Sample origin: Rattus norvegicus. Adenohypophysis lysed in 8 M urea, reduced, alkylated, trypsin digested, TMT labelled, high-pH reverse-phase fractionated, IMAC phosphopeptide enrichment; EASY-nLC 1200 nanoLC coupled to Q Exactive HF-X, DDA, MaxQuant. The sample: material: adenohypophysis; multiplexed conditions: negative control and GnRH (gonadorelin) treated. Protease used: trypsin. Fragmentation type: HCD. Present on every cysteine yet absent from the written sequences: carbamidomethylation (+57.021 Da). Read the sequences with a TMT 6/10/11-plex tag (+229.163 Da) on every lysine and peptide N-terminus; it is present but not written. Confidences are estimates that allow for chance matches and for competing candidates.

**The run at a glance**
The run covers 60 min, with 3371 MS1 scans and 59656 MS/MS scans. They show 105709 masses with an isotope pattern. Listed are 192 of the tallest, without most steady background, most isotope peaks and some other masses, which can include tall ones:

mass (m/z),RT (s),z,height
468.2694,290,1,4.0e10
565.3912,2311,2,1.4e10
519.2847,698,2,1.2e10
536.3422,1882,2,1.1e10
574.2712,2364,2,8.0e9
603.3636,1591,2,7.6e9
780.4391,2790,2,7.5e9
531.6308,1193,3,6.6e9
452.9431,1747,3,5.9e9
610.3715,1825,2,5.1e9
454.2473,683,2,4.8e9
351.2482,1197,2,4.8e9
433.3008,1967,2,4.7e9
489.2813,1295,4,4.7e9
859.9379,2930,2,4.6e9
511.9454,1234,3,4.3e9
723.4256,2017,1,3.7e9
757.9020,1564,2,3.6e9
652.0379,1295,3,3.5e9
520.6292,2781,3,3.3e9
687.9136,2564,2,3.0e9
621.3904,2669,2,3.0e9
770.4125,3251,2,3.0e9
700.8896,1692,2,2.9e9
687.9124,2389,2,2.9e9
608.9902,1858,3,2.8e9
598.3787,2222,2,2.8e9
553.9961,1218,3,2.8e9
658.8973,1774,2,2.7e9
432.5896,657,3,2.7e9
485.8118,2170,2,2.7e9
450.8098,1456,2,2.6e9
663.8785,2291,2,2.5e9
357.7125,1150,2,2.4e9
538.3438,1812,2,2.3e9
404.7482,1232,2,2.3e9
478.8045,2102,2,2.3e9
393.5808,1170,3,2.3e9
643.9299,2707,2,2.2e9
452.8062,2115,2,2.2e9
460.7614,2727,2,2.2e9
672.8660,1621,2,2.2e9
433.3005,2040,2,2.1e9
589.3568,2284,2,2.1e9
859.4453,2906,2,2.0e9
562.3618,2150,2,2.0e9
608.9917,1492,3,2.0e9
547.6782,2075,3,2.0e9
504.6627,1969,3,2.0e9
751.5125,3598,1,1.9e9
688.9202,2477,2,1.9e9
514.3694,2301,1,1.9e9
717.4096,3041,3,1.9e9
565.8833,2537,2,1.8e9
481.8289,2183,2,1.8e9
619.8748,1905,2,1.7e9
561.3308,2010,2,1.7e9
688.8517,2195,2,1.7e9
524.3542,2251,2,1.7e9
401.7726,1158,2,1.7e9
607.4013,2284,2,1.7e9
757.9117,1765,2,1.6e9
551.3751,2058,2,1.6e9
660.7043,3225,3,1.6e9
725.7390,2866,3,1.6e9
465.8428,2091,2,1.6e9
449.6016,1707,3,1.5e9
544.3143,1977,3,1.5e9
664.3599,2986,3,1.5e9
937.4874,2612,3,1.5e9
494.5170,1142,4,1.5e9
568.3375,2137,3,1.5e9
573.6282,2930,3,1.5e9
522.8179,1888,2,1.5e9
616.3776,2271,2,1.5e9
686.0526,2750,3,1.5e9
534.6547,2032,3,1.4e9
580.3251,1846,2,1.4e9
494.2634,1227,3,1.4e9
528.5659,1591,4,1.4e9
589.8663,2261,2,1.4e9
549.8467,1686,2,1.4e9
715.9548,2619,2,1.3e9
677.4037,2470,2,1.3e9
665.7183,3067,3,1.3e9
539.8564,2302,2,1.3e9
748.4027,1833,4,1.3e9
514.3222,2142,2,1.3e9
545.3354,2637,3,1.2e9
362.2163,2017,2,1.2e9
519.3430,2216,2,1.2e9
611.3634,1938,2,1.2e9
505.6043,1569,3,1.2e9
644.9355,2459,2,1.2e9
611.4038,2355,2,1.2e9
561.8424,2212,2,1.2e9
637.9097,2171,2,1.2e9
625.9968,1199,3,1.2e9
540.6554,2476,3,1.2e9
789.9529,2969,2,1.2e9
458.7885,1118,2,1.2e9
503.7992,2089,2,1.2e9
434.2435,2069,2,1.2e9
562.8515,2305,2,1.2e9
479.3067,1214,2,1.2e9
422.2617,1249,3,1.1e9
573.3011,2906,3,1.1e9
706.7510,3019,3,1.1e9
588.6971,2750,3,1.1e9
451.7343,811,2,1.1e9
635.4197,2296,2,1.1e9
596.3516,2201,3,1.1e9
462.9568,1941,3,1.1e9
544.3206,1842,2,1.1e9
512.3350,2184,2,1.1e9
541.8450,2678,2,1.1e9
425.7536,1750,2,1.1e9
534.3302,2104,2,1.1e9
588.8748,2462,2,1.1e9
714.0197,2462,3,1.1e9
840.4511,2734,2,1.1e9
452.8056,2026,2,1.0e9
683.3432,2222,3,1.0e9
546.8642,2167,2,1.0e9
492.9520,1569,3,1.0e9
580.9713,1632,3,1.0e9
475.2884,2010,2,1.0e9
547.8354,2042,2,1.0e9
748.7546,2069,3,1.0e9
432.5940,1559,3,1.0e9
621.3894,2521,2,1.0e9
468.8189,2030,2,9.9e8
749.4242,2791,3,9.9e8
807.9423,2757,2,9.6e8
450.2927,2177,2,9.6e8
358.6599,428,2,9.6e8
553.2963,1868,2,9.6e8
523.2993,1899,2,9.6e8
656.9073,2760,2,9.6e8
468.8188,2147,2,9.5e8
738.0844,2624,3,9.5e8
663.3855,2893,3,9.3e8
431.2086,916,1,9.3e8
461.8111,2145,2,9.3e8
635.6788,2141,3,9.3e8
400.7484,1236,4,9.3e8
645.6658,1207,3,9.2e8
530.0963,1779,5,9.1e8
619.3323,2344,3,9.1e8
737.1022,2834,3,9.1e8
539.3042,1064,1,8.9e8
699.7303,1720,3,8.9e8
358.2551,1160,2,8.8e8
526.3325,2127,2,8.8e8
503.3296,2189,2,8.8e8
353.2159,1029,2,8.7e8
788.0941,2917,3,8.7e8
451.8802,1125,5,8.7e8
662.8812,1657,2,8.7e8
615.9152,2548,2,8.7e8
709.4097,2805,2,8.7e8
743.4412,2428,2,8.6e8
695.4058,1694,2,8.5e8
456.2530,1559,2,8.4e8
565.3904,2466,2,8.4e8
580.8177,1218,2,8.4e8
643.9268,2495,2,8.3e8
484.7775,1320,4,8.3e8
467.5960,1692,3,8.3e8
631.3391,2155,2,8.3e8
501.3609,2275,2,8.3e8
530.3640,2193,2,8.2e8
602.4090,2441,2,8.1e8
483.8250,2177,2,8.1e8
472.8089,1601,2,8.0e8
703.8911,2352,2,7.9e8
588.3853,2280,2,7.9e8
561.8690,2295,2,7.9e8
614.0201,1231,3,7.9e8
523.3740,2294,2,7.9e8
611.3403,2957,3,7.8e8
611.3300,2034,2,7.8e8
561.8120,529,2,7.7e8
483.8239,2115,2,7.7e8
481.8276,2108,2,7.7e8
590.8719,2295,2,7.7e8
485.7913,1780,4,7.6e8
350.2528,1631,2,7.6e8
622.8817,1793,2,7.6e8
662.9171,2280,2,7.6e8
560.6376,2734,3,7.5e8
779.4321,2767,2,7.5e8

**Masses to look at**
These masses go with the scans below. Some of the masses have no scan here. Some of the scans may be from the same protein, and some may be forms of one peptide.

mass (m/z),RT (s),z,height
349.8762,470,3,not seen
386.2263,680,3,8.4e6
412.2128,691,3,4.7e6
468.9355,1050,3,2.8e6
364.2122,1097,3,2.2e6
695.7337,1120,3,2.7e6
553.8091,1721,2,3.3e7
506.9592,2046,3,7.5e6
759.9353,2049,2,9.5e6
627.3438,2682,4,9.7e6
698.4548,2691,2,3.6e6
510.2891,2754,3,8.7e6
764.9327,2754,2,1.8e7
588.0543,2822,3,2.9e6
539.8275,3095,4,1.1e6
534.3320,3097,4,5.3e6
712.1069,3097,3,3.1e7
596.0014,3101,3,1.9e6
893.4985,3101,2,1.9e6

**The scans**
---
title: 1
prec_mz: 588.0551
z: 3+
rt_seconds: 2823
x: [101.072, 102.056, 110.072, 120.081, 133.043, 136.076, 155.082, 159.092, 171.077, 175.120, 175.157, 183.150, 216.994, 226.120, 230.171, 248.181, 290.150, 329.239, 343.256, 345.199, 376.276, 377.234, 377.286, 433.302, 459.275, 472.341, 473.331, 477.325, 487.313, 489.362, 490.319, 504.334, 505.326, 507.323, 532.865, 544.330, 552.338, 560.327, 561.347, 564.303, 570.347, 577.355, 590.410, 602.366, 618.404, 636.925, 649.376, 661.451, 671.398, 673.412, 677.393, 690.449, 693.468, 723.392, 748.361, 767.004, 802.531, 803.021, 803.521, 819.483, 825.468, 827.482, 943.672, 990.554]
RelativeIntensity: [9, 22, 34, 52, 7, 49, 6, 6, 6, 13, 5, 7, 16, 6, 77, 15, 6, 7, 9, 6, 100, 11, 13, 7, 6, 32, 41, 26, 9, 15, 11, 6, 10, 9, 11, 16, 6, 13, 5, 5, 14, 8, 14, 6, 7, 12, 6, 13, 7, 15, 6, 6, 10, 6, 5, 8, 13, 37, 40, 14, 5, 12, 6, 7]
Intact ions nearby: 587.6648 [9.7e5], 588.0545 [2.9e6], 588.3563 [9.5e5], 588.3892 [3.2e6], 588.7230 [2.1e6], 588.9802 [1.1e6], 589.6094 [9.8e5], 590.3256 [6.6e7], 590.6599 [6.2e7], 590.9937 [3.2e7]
Peak labels: 376.276 -> y1, 943.672 -> y4, 472.341 -> y4^2, 636.925 -> y7^2, 693.468 -> y8^2, 377.234 -> b1, 490.319 -> b2, 577.355 -> b3, 690.449 -> b4, 819.483 -> b5, 102.056 -> Imm-E, 120.081 -> Imm-F, 230.171 -> tag ion
Possible identities:
1. FLSLEPLKK (0.98)

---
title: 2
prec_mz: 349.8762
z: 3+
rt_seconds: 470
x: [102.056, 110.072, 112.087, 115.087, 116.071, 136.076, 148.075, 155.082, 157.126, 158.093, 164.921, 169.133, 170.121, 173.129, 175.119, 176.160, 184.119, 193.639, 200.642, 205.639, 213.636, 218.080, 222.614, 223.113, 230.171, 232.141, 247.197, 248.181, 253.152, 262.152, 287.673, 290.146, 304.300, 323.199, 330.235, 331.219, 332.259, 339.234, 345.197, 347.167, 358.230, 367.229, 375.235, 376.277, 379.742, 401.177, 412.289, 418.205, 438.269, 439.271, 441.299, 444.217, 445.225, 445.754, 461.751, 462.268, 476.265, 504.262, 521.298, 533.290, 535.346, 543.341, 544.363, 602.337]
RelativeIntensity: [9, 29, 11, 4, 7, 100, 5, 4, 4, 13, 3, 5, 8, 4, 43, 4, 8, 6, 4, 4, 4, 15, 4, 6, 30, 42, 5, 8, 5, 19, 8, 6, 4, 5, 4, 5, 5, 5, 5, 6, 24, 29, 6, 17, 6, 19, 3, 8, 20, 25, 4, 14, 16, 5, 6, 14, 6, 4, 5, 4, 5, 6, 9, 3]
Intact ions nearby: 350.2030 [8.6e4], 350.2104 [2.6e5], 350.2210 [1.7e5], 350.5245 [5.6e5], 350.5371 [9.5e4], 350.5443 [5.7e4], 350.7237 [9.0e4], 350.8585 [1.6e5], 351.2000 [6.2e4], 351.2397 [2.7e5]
Peak labels: 175.119 -> y1, 262.152 -> y2, 375.235 -> y3, 462.268 -> y4, 193.639 -> b1^2, 158.093 -> y1-NH3, 102.056 -> Imm-E, 112.087 -> Imm-R-NH3, 230.171 -> tag ion
Possible identities:
1. RAESLSR (0.90)

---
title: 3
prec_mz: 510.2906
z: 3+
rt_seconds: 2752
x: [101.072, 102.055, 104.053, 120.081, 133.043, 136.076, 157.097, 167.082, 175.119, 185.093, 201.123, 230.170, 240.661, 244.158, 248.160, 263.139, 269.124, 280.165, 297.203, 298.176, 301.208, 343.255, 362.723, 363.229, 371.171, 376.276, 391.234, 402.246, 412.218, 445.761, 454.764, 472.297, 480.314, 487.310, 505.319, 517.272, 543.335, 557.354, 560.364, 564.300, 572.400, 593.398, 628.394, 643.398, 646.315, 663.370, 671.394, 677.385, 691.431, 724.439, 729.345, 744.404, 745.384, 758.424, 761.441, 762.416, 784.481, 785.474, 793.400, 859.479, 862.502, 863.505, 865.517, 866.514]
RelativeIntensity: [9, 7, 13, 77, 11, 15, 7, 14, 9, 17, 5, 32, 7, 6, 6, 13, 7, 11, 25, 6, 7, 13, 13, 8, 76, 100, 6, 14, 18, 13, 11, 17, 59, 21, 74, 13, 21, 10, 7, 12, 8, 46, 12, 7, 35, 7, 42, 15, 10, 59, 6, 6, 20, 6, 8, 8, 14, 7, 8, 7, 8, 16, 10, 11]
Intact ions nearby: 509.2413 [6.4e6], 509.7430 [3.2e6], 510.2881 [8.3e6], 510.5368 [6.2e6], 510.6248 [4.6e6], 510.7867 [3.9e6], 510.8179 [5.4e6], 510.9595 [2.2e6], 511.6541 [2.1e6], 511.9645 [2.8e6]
Peak labels: 175.119 -> y1, 402.246 -> y3, 517.272 -> y4, 646.315 -> y5, 745.384 -> y6, 472.297 -> b2, 543.335 -> b3, 671.394 -> b4, 784.481 -> b5, 866.514 -> b6-NH3, 643.398 -> a4, 101.072 -> Imm-Q, 102.055 -> Imm-E, 230.170 -> tag ion
Possible identities:
1. EIAQLVEDVQR (0.95)

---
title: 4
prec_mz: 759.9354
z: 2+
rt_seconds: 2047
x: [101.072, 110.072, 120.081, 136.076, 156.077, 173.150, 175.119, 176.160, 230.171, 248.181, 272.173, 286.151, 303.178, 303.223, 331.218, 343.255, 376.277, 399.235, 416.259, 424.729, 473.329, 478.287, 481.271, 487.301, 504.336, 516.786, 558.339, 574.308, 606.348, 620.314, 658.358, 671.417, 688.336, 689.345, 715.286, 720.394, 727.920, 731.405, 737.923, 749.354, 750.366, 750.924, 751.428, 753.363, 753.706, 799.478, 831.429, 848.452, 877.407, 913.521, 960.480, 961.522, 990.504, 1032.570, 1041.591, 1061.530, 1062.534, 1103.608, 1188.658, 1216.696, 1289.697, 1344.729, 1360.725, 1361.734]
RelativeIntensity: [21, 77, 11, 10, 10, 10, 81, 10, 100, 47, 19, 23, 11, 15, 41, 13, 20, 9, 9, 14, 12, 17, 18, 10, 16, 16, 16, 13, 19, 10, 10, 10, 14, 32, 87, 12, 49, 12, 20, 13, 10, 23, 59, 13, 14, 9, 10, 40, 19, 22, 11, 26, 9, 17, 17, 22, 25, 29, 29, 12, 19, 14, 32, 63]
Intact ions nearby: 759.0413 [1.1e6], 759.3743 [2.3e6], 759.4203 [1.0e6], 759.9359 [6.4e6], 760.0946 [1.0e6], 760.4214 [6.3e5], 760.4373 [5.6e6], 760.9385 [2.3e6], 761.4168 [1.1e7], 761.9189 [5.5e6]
Peak labels: 175.119 -> y1, 303.178 -> y2, 416.259 -> y3, 487.301 -> y4, 558.339 -> y5, 671.417 -> y6, 799.478 -> y7, 913.521 -> y8, 1041.591 -> y9, 1188.658 -> y10, 331.218 -> b1, 478.287 -> b2, 606.348 -> b3, 720.394 -> b4, 848.452 -> b5, 961.522 -> b6, 1032.570 -> b7, 1103.608 -> b8, 1216.696 -> b9, 1344.729 -> b10, 286.151 -> y2-NH3, 399.235 -> y3-NH3, 831.429 -> b5-NH3, 303.223 -> a1, 750.924 -> prec-H2O^2, 751.428 -> prec-NH3^2, 101.072 -> Imm-Q, 120.081 -> Imm-F, 230.171 -> tag ion
Possible identities:
1. TFQNQIAAIQR (0.99)

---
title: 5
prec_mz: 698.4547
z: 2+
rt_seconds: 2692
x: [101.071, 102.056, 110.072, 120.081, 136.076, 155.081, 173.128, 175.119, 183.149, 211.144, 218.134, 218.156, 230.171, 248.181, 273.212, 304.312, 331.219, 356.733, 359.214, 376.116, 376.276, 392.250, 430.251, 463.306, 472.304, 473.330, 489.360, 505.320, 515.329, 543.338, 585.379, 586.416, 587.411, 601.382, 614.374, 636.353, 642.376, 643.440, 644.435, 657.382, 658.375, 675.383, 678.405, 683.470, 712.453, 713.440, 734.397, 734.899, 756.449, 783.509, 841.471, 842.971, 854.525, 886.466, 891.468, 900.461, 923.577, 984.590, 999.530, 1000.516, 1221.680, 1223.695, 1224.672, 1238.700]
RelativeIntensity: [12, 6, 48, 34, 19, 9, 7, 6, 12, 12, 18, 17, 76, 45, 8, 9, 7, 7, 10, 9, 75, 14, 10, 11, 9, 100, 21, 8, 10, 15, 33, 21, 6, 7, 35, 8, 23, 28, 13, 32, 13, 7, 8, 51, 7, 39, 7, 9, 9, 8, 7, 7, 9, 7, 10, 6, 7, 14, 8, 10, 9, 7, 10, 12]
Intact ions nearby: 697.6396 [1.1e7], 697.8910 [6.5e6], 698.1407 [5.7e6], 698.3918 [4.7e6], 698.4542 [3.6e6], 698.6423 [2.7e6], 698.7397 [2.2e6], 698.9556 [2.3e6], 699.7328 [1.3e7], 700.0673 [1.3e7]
Peak labels: 376.276 -> y1, 473.330 -> y2, 586.416 -> y3, 683.470 -> y4, 359.214 -> b1, 430.251 -> b2, 543.338 -> b3, 614.374 -> b4, 713.440 -> b5, 923.577 -> b7, 331.219 -> a1, 102.056 -> Imm-E, 230.171 -> tag ion
Possible identities:
1. EALAVPLPK (0.99)

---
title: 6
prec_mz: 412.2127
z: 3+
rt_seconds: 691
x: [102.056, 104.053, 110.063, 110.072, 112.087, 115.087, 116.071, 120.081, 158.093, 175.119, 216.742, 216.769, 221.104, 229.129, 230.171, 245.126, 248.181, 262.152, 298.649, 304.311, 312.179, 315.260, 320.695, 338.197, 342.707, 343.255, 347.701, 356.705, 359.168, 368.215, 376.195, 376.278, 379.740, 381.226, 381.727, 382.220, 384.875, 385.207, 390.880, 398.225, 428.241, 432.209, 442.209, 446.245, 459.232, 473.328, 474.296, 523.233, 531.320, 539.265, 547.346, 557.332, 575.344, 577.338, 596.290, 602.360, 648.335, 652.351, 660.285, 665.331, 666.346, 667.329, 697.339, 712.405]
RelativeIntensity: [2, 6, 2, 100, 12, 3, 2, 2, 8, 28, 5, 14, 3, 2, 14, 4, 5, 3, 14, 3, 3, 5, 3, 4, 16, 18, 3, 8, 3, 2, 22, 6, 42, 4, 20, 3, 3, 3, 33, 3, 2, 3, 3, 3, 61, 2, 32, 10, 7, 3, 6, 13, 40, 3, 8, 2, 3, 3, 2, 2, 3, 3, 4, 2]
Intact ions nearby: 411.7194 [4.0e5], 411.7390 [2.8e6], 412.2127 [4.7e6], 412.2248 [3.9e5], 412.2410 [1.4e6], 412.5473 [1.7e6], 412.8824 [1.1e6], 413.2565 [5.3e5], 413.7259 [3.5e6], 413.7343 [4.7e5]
Peak labels: 175.119 -> y1, 262.152 -> y2, 376.195 -> y3, 523.233 -> y4, 660.285 -> y5, 343.255 -> b1, 474.296 -> b2, 575.344 -> b3, 712.405 -> b4, 356.705 -> b4^2, 158.093 -> y1-NH3, 245.126 -> y2-NH3, 359.168 -> y3-NH3, 459.232 -> y4-CH4SO, 596.290 -> y5-CH4SO, 697.339 -> y6-CH4SO, 557.332 -> b3-H2O, 347.701 -> b4-H2O^2, 315.260 -> a1, 547.346 -> a3, 390.880 -> prec-CH4SO^3, 104.053 -> Imm-M, 110.072 -> Imm-H, 112.087 -> Imm-R-NH3, 230.171 -> tag ion
Possible identities:
1. LMTHM[+15.9949]NSR (0.99)

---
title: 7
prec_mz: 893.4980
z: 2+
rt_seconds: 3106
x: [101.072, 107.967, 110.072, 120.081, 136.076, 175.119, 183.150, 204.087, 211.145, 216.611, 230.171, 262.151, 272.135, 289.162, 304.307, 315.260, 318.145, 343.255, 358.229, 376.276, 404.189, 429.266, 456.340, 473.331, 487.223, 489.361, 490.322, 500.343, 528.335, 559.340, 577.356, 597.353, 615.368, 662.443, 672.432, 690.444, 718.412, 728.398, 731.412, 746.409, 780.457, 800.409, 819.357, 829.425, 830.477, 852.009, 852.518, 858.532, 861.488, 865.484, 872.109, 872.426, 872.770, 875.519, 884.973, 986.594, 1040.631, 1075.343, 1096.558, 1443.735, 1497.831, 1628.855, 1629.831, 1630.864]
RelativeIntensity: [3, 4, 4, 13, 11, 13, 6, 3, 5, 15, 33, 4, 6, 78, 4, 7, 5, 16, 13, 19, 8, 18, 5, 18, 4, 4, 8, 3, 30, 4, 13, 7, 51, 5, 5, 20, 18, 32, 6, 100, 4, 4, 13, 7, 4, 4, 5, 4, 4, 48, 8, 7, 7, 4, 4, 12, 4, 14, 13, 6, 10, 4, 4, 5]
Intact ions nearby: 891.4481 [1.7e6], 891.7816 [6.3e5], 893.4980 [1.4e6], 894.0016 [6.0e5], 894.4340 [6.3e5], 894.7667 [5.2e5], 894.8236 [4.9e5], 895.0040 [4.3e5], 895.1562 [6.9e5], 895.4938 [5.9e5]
Peak labels: 175.119 -> y1, 289.162 -> y2, 404.189 -> y3, 800.409 -> y6, 1096.558 -> y9, 1443.735 -> y12, 343.255 -> b1, 490.322 -> b2, 577.356 -> b3, 690.444 -> b4, 858.532 -> b6, 986.594 -> b7, 1497.831 -> b11, 272.135 -> y2-NH3, 559.340 -> b3-H2O, 672.432 -> b4-H2O, 315.260 -> a1, 662.443 -> a4, 101.072 -> Imm-Q, 120.081 -> Imm-F, 230.171 -> tag ion
Possible identities:
1. LFSLPAQPLWN[+0.9840]NR (0.99)

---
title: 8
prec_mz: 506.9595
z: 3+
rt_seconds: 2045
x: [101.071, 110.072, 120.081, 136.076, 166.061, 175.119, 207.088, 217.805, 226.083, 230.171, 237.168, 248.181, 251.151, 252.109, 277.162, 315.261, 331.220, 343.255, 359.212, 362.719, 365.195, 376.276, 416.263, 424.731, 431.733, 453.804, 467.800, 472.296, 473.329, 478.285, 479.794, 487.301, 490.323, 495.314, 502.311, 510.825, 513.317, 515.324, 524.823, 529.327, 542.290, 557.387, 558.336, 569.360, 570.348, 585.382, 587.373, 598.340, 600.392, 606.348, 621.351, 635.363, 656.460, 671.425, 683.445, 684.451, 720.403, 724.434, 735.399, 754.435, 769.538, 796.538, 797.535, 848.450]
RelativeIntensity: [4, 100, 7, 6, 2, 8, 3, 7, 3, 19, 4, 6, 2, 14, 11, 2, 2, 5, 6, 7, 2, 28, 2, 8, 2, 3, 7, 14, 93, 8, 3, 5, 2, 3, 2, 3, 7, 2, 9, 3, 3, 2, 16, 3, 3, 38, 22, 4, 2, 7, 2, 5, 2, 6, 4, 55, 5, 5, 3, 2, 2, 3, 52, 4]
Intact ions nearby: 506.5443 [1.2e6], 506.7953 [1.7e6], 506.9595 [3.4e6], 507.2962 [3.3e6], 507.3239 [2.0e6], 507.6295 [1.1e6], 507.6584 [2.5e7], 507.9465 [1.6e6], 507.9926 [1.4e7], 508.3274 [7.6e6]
Same neutral mass as scan 4, at another charge and at about the same time. Recurring here: that scan's b2, b3, b5, y1, y3, y4, y5 and y6.
Peak labels: 175.119 -> y1, 416.263 -> y3, 487.301 -> y4, 558.336 -> y5, 671.425 -> y6, 331.220 -> b1, 478.285 -> b2, 606.348 -> b3, 848.450 -> b5, 101.071 -> Imm-Q, 120.081 -> Imm-F, 230.171 -> tag ion
Possible identities:
1. TFQNQIAAIQR (0.90)
Likely co-fragmented peptide: EIIVLHNPK (3+, m/z 507.66): 376.276 -> y1, 472.296 -> b2, 473.329 -> y2, 585.382 -> b3, 587.373 -> y3, 684.451 -> b4, 724.434 -> y4, 797.535 -> b5

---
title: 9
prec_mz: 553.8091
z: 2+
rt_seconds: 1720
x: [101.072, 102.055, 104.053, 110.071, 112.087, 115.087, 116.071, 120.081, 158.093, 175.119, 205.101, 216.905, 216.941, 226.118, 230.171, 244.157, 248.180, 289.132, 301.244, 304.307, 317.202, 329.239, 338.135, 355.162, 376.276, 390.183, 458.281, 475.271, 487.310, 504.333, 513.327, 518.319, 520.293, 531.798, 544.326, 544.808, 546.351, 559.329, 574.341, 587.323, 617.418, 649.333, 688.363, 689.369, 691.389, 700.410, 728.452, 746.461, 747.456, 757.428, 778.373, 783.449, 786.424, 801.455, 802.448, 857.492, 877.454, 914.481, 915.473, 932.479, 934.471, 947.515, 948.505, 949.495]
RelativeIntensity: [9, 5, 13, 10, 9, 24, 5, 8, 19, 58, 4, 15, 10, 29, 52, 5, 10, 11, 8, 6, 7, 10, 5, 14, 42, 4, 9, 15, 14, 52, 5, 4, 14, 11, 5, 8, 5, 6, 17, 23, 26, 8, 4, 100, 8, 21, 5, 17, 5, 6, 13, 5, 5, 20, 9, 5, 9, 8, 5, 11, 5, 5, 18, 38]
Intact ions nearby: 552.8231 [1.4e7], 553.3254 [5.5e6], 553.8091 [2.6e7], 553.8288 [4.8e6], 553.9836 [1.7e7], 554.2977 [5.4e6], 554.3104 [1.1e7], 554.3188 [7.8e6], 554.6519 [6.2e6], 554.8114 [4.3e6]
Peak labels: 175.119 -> y1, 520.293 -> y4, 649.333 -> y5, 778.373 -> y6, 329.239 -> b1, 458.281 -> b2, 587.323 -> b3, 700.410 -> b4, 801.455 -> b5, 158.093 -> y1-NH3, 289.132 -> y2-NH3, 390.183 -> y3-NH3, 783.449 -> b5-H2O, 914.481 -> b6-H2O, 301.244 -> a1, 559.329 -> a3, 544.808 -> prec-H2O^2, 102.055 -> Imm-E, 104.053 -> Imm-M, 112.087 -> Imm-R-NH3, 230.171 -> tag ion
Possible identities:
1. VEEITMR (0.99)

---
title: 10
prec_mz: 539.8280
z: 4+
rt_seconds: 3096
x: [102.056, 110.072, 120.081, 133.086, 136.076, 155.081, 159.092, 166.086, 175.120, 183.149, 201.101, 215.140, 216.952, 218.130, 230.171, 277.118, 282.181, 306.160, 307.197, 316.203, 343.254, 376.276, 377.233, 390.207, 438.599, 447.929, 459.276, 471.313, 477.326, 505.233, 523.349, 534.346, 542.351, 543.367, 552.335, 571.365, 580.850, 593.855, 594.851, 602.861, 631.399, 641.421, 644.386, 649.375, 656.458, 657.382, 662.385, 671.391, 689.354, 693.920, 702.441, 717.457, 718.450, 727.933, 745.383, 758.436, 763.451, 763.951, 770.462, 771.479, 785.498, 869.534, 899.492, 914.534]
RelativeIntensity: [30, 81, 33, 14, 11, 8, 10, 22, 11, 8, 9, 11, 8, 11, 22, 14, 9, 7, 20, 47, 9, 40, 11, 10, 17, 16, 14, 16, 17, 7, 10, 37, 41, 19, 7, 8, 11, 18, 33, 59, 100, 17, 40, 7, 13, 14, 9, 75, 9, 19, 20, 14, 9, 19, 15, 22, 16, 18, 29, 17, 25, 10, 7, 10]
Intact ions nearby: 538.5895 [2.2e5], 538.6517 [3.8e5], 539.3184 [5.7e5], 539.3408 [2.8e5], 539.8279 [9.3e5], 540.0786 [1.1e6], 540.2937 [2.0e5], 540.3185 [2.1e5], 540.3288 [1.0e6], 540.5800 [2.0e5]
Peak labels: nothing assigned
Possible identities: unassigned

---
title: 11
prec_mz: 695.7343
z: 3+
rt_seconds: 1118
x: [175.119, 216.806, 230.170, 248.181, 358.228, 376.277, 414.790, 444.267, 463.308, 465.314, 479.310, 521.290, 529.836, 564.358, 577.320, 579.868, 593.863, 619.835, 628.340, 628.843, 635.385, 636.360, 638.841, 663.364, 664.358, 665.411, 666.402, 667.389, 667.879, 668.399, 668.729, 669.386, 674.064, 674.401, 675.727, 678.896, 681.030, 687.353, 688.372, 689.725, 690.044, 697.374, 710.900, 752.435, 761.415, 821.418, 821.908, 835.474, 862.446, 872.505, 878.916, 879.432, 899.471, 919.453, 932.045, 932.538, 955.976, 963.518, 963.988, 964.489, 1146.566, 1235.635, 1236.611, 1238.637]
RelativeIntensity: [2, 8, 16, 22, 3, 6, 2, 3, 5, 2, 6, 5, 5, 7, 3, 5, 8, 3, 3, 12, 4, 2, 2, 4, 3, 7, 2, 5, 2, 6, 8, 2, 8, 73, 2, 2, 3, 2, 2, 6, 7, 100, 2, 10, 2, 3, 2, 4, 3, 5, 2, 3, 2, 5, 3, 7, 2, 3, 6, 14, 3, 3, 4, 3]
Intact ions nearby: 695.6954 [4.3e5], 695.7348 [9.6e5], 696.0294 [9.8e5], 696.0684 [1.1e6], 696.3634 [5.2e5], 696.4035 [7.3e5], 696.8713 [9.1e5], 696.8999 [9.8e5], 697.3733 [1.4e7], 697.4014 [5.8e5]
Peak labels: 376.277 -> y1, 463.308 -> y2, 564.358 -> y3, 665.411 -> y4, 752.435 -> y5, 899.471 -> y6, 414.790 -> b3^2, 479.310 -> b4^2, 529.836 -> b5^2, 593.863 -> b6^2, 667.389 -> b7^2, 710.900 -> b8^2, 761.415 -> b9^2, 835.474 -> y6-CH4SO, 674.401 -> prec-CH4SO^3, 689.725 -> prec-H2O^3, 230.170 -> tag ion
Possible identities:
1. KLQETQM[+15.9949]STTSK (0.99)

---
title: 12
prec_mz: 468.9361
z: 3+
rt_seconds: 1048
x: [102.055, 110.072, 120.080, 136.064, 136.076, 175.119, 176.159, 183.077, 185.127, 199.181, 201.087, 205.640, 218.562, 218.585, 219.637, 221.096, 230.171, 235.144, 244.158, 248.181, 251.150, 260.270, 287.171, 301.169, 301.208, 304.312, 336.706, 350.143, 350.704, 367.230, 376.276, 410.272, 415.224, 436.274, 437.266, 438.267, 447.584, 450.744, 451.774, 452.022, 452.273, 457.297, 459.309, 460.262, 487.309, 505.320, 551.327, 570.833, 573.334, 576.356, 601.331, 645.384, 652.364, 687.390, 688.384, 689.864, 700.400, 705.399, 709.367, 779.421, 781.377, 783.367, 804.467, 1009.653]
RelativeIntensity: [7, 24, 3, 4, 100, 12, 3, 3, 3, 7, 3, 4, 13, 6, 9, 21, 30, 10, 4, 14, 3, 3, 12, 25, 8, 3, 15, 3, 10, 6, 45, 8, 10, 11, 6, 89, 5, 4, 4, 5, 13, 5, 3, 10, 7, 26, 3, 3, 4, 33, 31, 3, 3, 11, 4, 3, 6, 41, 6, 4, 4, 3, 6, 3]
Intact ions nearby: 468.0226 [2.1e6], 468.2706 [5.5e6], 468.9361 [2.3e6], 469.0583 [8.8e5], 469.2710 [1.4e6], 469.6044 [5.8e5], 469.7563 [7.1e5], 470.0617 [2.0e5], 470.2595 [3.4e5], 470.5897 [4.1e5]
Peak labels: 376.276 -> y1, 505.320 -> y2, 576.356 -> y3, 705.399 -> y4, 804.467 -> y5, 301.208 -> b1, 438.267 -> b2, 219.637 -> b2^2, 601.331 -> b3, 301.169 -> b3^2, 700.400 -> b4, 350.704 -> b4^2, 415.224 -> b5^2, 450.744 -> b6^2, 487.309 -> y2-H2O, 244.158 -> y2-H2O^2, 687.390 -> y4-H2O, 410.272 -> a2, 573.334 -> a3, 183.077 -> int. EA-H2O, 201.087 -> int. EA, 102.055 -> Imm-E, 110.072 -> Imm-H, 136.076 -> Imm-Y, 230.171 -> tag ion
Possible identities:
1. AHYVEAEK (0.99)

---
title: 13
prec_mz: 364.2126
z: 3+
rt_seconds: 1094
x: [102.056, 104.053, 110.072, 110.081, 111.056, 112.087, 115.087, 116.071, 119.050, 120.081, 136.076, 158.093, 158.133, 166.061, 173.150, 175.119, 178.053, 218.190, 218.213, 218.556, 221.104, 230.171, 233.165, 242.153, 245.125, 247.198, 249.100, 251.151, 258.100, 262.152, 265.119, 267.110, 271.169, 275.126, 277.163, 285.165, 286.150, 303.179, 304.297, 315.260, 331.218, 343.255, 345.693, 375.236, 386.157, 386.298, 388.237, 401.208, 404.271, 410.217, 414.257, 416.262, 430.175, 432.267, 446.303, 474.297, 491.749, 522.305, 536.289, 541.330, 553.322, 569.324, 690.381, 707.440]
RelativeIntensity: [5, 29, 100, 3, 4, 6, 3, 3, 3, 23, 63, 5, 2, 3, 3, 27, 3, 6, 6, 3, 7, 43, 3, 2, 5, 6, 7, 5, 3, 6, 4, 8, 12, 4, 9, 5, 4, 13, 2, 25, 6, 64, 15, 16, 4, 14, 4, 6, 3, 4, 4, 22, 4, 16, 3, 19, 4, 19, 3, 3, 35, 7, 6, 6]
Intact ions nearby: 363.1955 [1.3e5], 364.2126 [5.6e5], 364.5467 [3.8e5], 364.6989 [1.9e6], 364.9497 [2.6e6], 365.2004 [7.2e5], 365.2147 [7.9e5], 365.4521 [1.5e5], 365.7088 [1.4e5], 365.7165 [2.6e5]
Peak labels: 175.119 -> y1, 262.152 -> y2, 375.236 -> y3, 522.305 -> y4, 331.218 -> b1, 432.267 -> b2, 569.324 -> b3, 285.165 -> b3^2, 158.093 -> y1-NH3, 245.125 -> y2-NH3, 414.257 -> b2-H2O, 404.271 -> a2, 541.330 -> a3, 110.072 -> Imm-H, 112.087 -> Imm-R-NH3, 120.081 -> Imm-F, 230.171 -> tag ion
Possible identities:
1. TTHFLSR (0.99)

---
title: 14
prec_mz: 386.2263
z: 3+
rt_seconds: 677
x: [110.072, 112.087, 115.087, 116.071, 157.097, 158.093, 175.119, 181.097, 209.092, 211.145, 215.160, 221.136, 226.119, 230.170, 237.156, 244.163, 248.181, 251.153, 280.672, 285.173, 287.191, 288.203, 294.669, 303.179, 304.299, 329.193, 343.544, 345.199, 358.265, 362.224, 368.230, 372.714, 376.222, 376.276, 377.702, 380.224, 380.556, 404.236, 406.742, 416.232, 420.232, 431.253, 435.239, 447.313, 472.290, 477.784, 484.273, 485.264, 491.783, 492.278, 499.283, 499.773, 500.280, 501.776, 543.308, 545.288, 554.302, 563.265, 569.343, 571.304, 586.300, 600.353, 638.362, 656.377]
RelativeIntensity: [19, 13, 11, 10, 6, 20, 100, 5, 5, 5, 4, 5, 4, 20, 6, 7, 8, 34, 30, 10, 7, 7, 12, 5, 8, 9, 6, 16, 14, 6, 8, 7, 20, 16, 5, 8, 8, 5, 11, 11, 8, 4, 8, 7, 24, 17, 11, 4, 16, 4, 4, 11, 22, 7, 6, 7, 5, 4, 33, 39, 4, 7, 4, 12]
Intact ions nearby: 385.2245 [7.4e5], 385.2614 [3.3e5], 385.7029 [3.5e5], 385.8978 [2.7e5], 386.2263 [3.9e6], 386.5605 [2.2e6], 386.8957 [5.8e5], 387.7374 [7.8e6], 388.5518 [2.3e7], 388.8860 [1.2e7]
Peak labels: 175.119 -> y1, 288.203 -> y2, 472.290 -> y4, 569.343 -> y5, 285.173 -> y5^2, 656.377 -> y6, 406.742 -> y7^2, 345.199 -> b1, 251.153 -> b2^2, 294.669 -> b3^2, 435.239 -> b6^2, 491.783 -> b7^2, 158.093 -> y1-NH3, 368.230 -> y3-NH3, 638.362 -> y6-H2O, 484.273 -> b2-NH3, 571.304 -> b3-NH3, 377.702 -> b5-H2O^2, 380.224 -> prec-H2O^3, 380.556 -> prec-NH3^3, 211.145 -> int. PL, 112.087 -> Imm-R-NH3, 230.170 -> tag ion
Possible identities:
1. DRSPSPLR (0.99)

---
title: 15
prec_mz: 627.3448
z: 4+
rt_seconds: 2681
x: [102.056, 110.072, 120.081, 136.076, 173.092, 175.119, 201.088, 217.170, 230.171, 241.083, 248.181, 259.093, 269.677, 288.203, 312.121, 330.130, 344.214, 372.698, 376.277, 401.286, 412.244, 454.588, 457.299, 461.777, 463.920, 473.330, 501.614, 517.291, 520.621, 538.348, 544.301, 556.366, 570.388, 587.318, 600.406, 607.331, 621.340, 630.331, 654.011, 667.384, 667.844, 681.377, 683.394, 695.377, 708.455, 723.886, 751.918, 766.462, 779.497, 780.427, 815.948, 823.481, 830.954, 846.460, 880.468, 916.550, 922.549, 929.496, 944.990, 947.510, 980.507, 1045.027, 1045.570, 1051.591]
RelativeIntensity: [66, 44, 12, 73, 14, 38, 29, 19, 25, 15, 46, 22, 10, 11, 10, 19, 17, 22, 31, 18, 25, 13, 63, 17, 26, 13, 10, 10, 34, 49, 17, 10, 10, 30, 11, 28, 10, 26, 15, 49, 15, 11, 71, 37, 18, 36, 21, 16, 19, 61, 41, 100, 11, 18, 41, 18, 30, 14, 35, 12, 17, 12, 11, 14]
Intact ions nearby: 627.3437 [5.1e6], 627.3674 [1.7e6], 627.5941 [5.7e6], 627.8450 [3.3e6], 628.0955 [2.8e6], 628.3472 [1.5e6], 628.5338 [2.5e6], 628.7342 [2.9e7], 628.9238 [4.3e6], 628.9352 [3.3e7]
Peak labels: 175.119 -> y1, 538.348 -> y4, 269.677 -> y4^2, 708.455 -> y6, 779.497 -> y7, 916.550 -> y8, 723.886 -> y12^2, 780.427 -> y13^2, 520.621 -> y13^3, 830.954 -> y14^2, 344.214 -> b1, 457.299 -> b2, 683.394 -> b4, 846.460 -> b5, 947.510 -> b6, 929.496 -> b6-H2O, 102.056 -> Imm-E, 110.072 -> Imm-H, 136.076 -> Imm-Y, 230.171 -> tag ion
Possible identities:
1. NLPEYTLLCQEHAAVLLHR (0.99)

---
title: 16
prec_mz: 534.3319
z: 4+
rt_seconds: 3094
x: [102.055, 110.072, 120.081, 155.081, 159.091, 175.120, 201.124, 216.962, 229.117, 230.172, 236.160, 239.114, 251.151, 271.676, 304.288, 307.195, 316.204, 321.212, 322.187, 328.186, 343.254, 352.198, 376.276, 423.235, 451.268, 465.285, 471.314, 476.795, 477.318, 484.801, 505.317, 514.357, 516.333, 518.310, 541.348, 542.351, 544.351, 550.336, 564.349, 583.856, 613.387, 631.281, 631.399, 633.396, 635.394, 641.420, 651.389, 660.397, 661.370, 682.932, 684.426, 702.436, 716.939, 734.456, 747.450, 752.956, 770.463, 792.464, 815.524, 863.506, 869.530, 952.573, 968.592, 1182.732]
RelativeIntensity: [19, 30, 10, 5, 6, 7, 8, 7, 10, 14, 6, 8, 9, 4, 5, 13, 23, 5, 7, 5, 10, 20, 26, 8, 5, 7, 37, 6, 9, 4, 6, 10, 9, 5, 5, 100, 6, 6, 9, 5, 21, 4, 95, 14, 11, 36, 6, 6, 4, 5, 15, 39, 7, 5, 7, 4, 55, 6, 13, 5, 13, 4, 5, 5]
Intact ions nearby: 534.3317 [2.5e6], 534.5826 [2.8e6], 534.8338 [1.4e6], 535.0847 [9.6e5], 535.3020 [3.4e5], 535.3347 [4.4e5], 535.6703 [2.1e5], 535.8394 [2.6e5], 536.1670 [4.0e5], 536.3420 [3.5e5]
Peak labels: 376.276 -> y1, 477.318 -> y2, 631.399 -> y4, 316.204 -> y4^2, 702.436 -> y5, 815.524 -> y6, 952.573 -> y7, 476.795 -> y7^2, 583.856 -> y9^2, 633.396 -> y10^2, 682.932 -> y11^2, 747.450 -> y12^2, 343.254 -> b1, 471.314 -> b2, 542.351 -> b3, 641.420 -> b4, 770.463 -> b5, 869.530 -> b6, 968.592 -> b7, 1182.732 -> b9, 660.397 -> b10^2, 716.939 -> b11^2, 516.333 -> y3-H2O, 613.387 -> y4-H2O, 307.195 -> y4-H2O^2, 684.426 -> y5-H2O, 518.310 -> y8-H2O^2, 651.389 -> b10-H2O^2, 792.464 -> b13-NH3^2, 514.357 -> a3, 155.081 -> int. PG, 201.124 -> int. VE-CO, 229.117 -> int. VE, 239.114 -> int. TH, 251.151 -> int. HL, 322.187 -> int. HLA, 328.186 -> int. VEV, 352.198 -> int. ITH, 423.235 -> int. THLA, 451.268 -> int. VITH, 465.285 -> int. ITHL, 102.055 -> Imm-E, 110.072 -> Imm-H, 230.172 -> tag ion
Possible identities:
1. LQAVEVVITHLAPGTK (0.99)

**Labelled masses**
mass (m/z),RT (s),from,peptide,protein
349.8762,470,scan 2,RAESLSR,UPF0415 protein C7orf25 homolog (Q5M888)
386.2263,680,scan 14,DRSPSPLR,Carhsp1
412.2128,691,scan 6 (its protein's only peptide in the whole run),LMTHM[+15.9949]NSR,Hsdl2 (rests on one peptide)
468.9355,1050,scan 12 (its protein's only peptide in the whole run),AHYVEAEK,Six1 (rests on one peptide)
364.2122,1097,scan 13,TTHFLSR,Ccnd1
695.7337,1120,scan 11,KLQETQM[+15.9949]STTSK,Cux1
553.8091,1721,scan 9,VEEITMR,Rad21
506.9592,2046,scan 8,TFQNQIAAIQR,Ints1
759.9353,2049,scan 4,TFQNQIAAIQR,Ints1
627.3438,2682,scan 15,NLPEYTLLCQEHAAVLLHR,Ints1
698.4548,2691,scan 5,EALAVPLPK,UPF0415 protein C7orf25 homolog (Q5M888)
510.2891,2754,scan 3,EIAQLVEDVQR,Cux1
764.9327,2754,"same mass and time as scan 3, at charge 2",EIAQLVEDVQR,Cux1
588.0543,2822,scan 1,FLSLEPLKK,Ccnd1
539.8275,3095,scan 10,no label,-
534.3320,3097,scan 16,LQAVEVVITHLAPGTK,Carhsp1
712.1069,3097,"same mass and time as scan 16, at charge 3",LQAVEVVITHLAPGTK,Carhsp1
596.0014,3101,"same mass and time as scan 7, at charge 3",LFSLPAQPLWN[+0.9840]NR,Rad21
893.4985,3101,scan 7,LFSLPAQPLWN[+0.9840]NR,Rad21

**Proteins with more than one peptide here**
- Scans 1 and 13: 2 peptides of G1/S-specific cyclin-D1 (Ccnd1, P39948). These scans cover residues 88-96 and 229-235 of its 295 residues.
- Scans 2 and 5: 2 peptides of UPF0415 protein C7orf25 homolog (Q5M888). These scans cover residues 20-26 and 405-413 of its 421 residues.
- Scans 3 and 11: 2 peptides of Homeobox protein cut-like 1 (Cux1, P53565). These scans cover residues 189-200 and 307-317 of its 1504 residues.
- Scans 4, 8 and 15: 2 peptides of Integrator complex subunit 1 (Ints1, F1M8D7). These scans cover residues 606-616 and 2174-2192 of its 2221 residues.
- Scans 7 and 9: 2 peptides of RAD21 homolog (S. pombe) (Rad21, A0A8I6ANZ0). These scans cover residues 140-146 and 372-384 of its 635 residues.
- Scans 14 and 16: 2 peptides of Calcium-regulated heat stable protein 1 (Carhsp1, Q9WU49). These scans cover residues 28-35 and 121-136 of its 147 residues.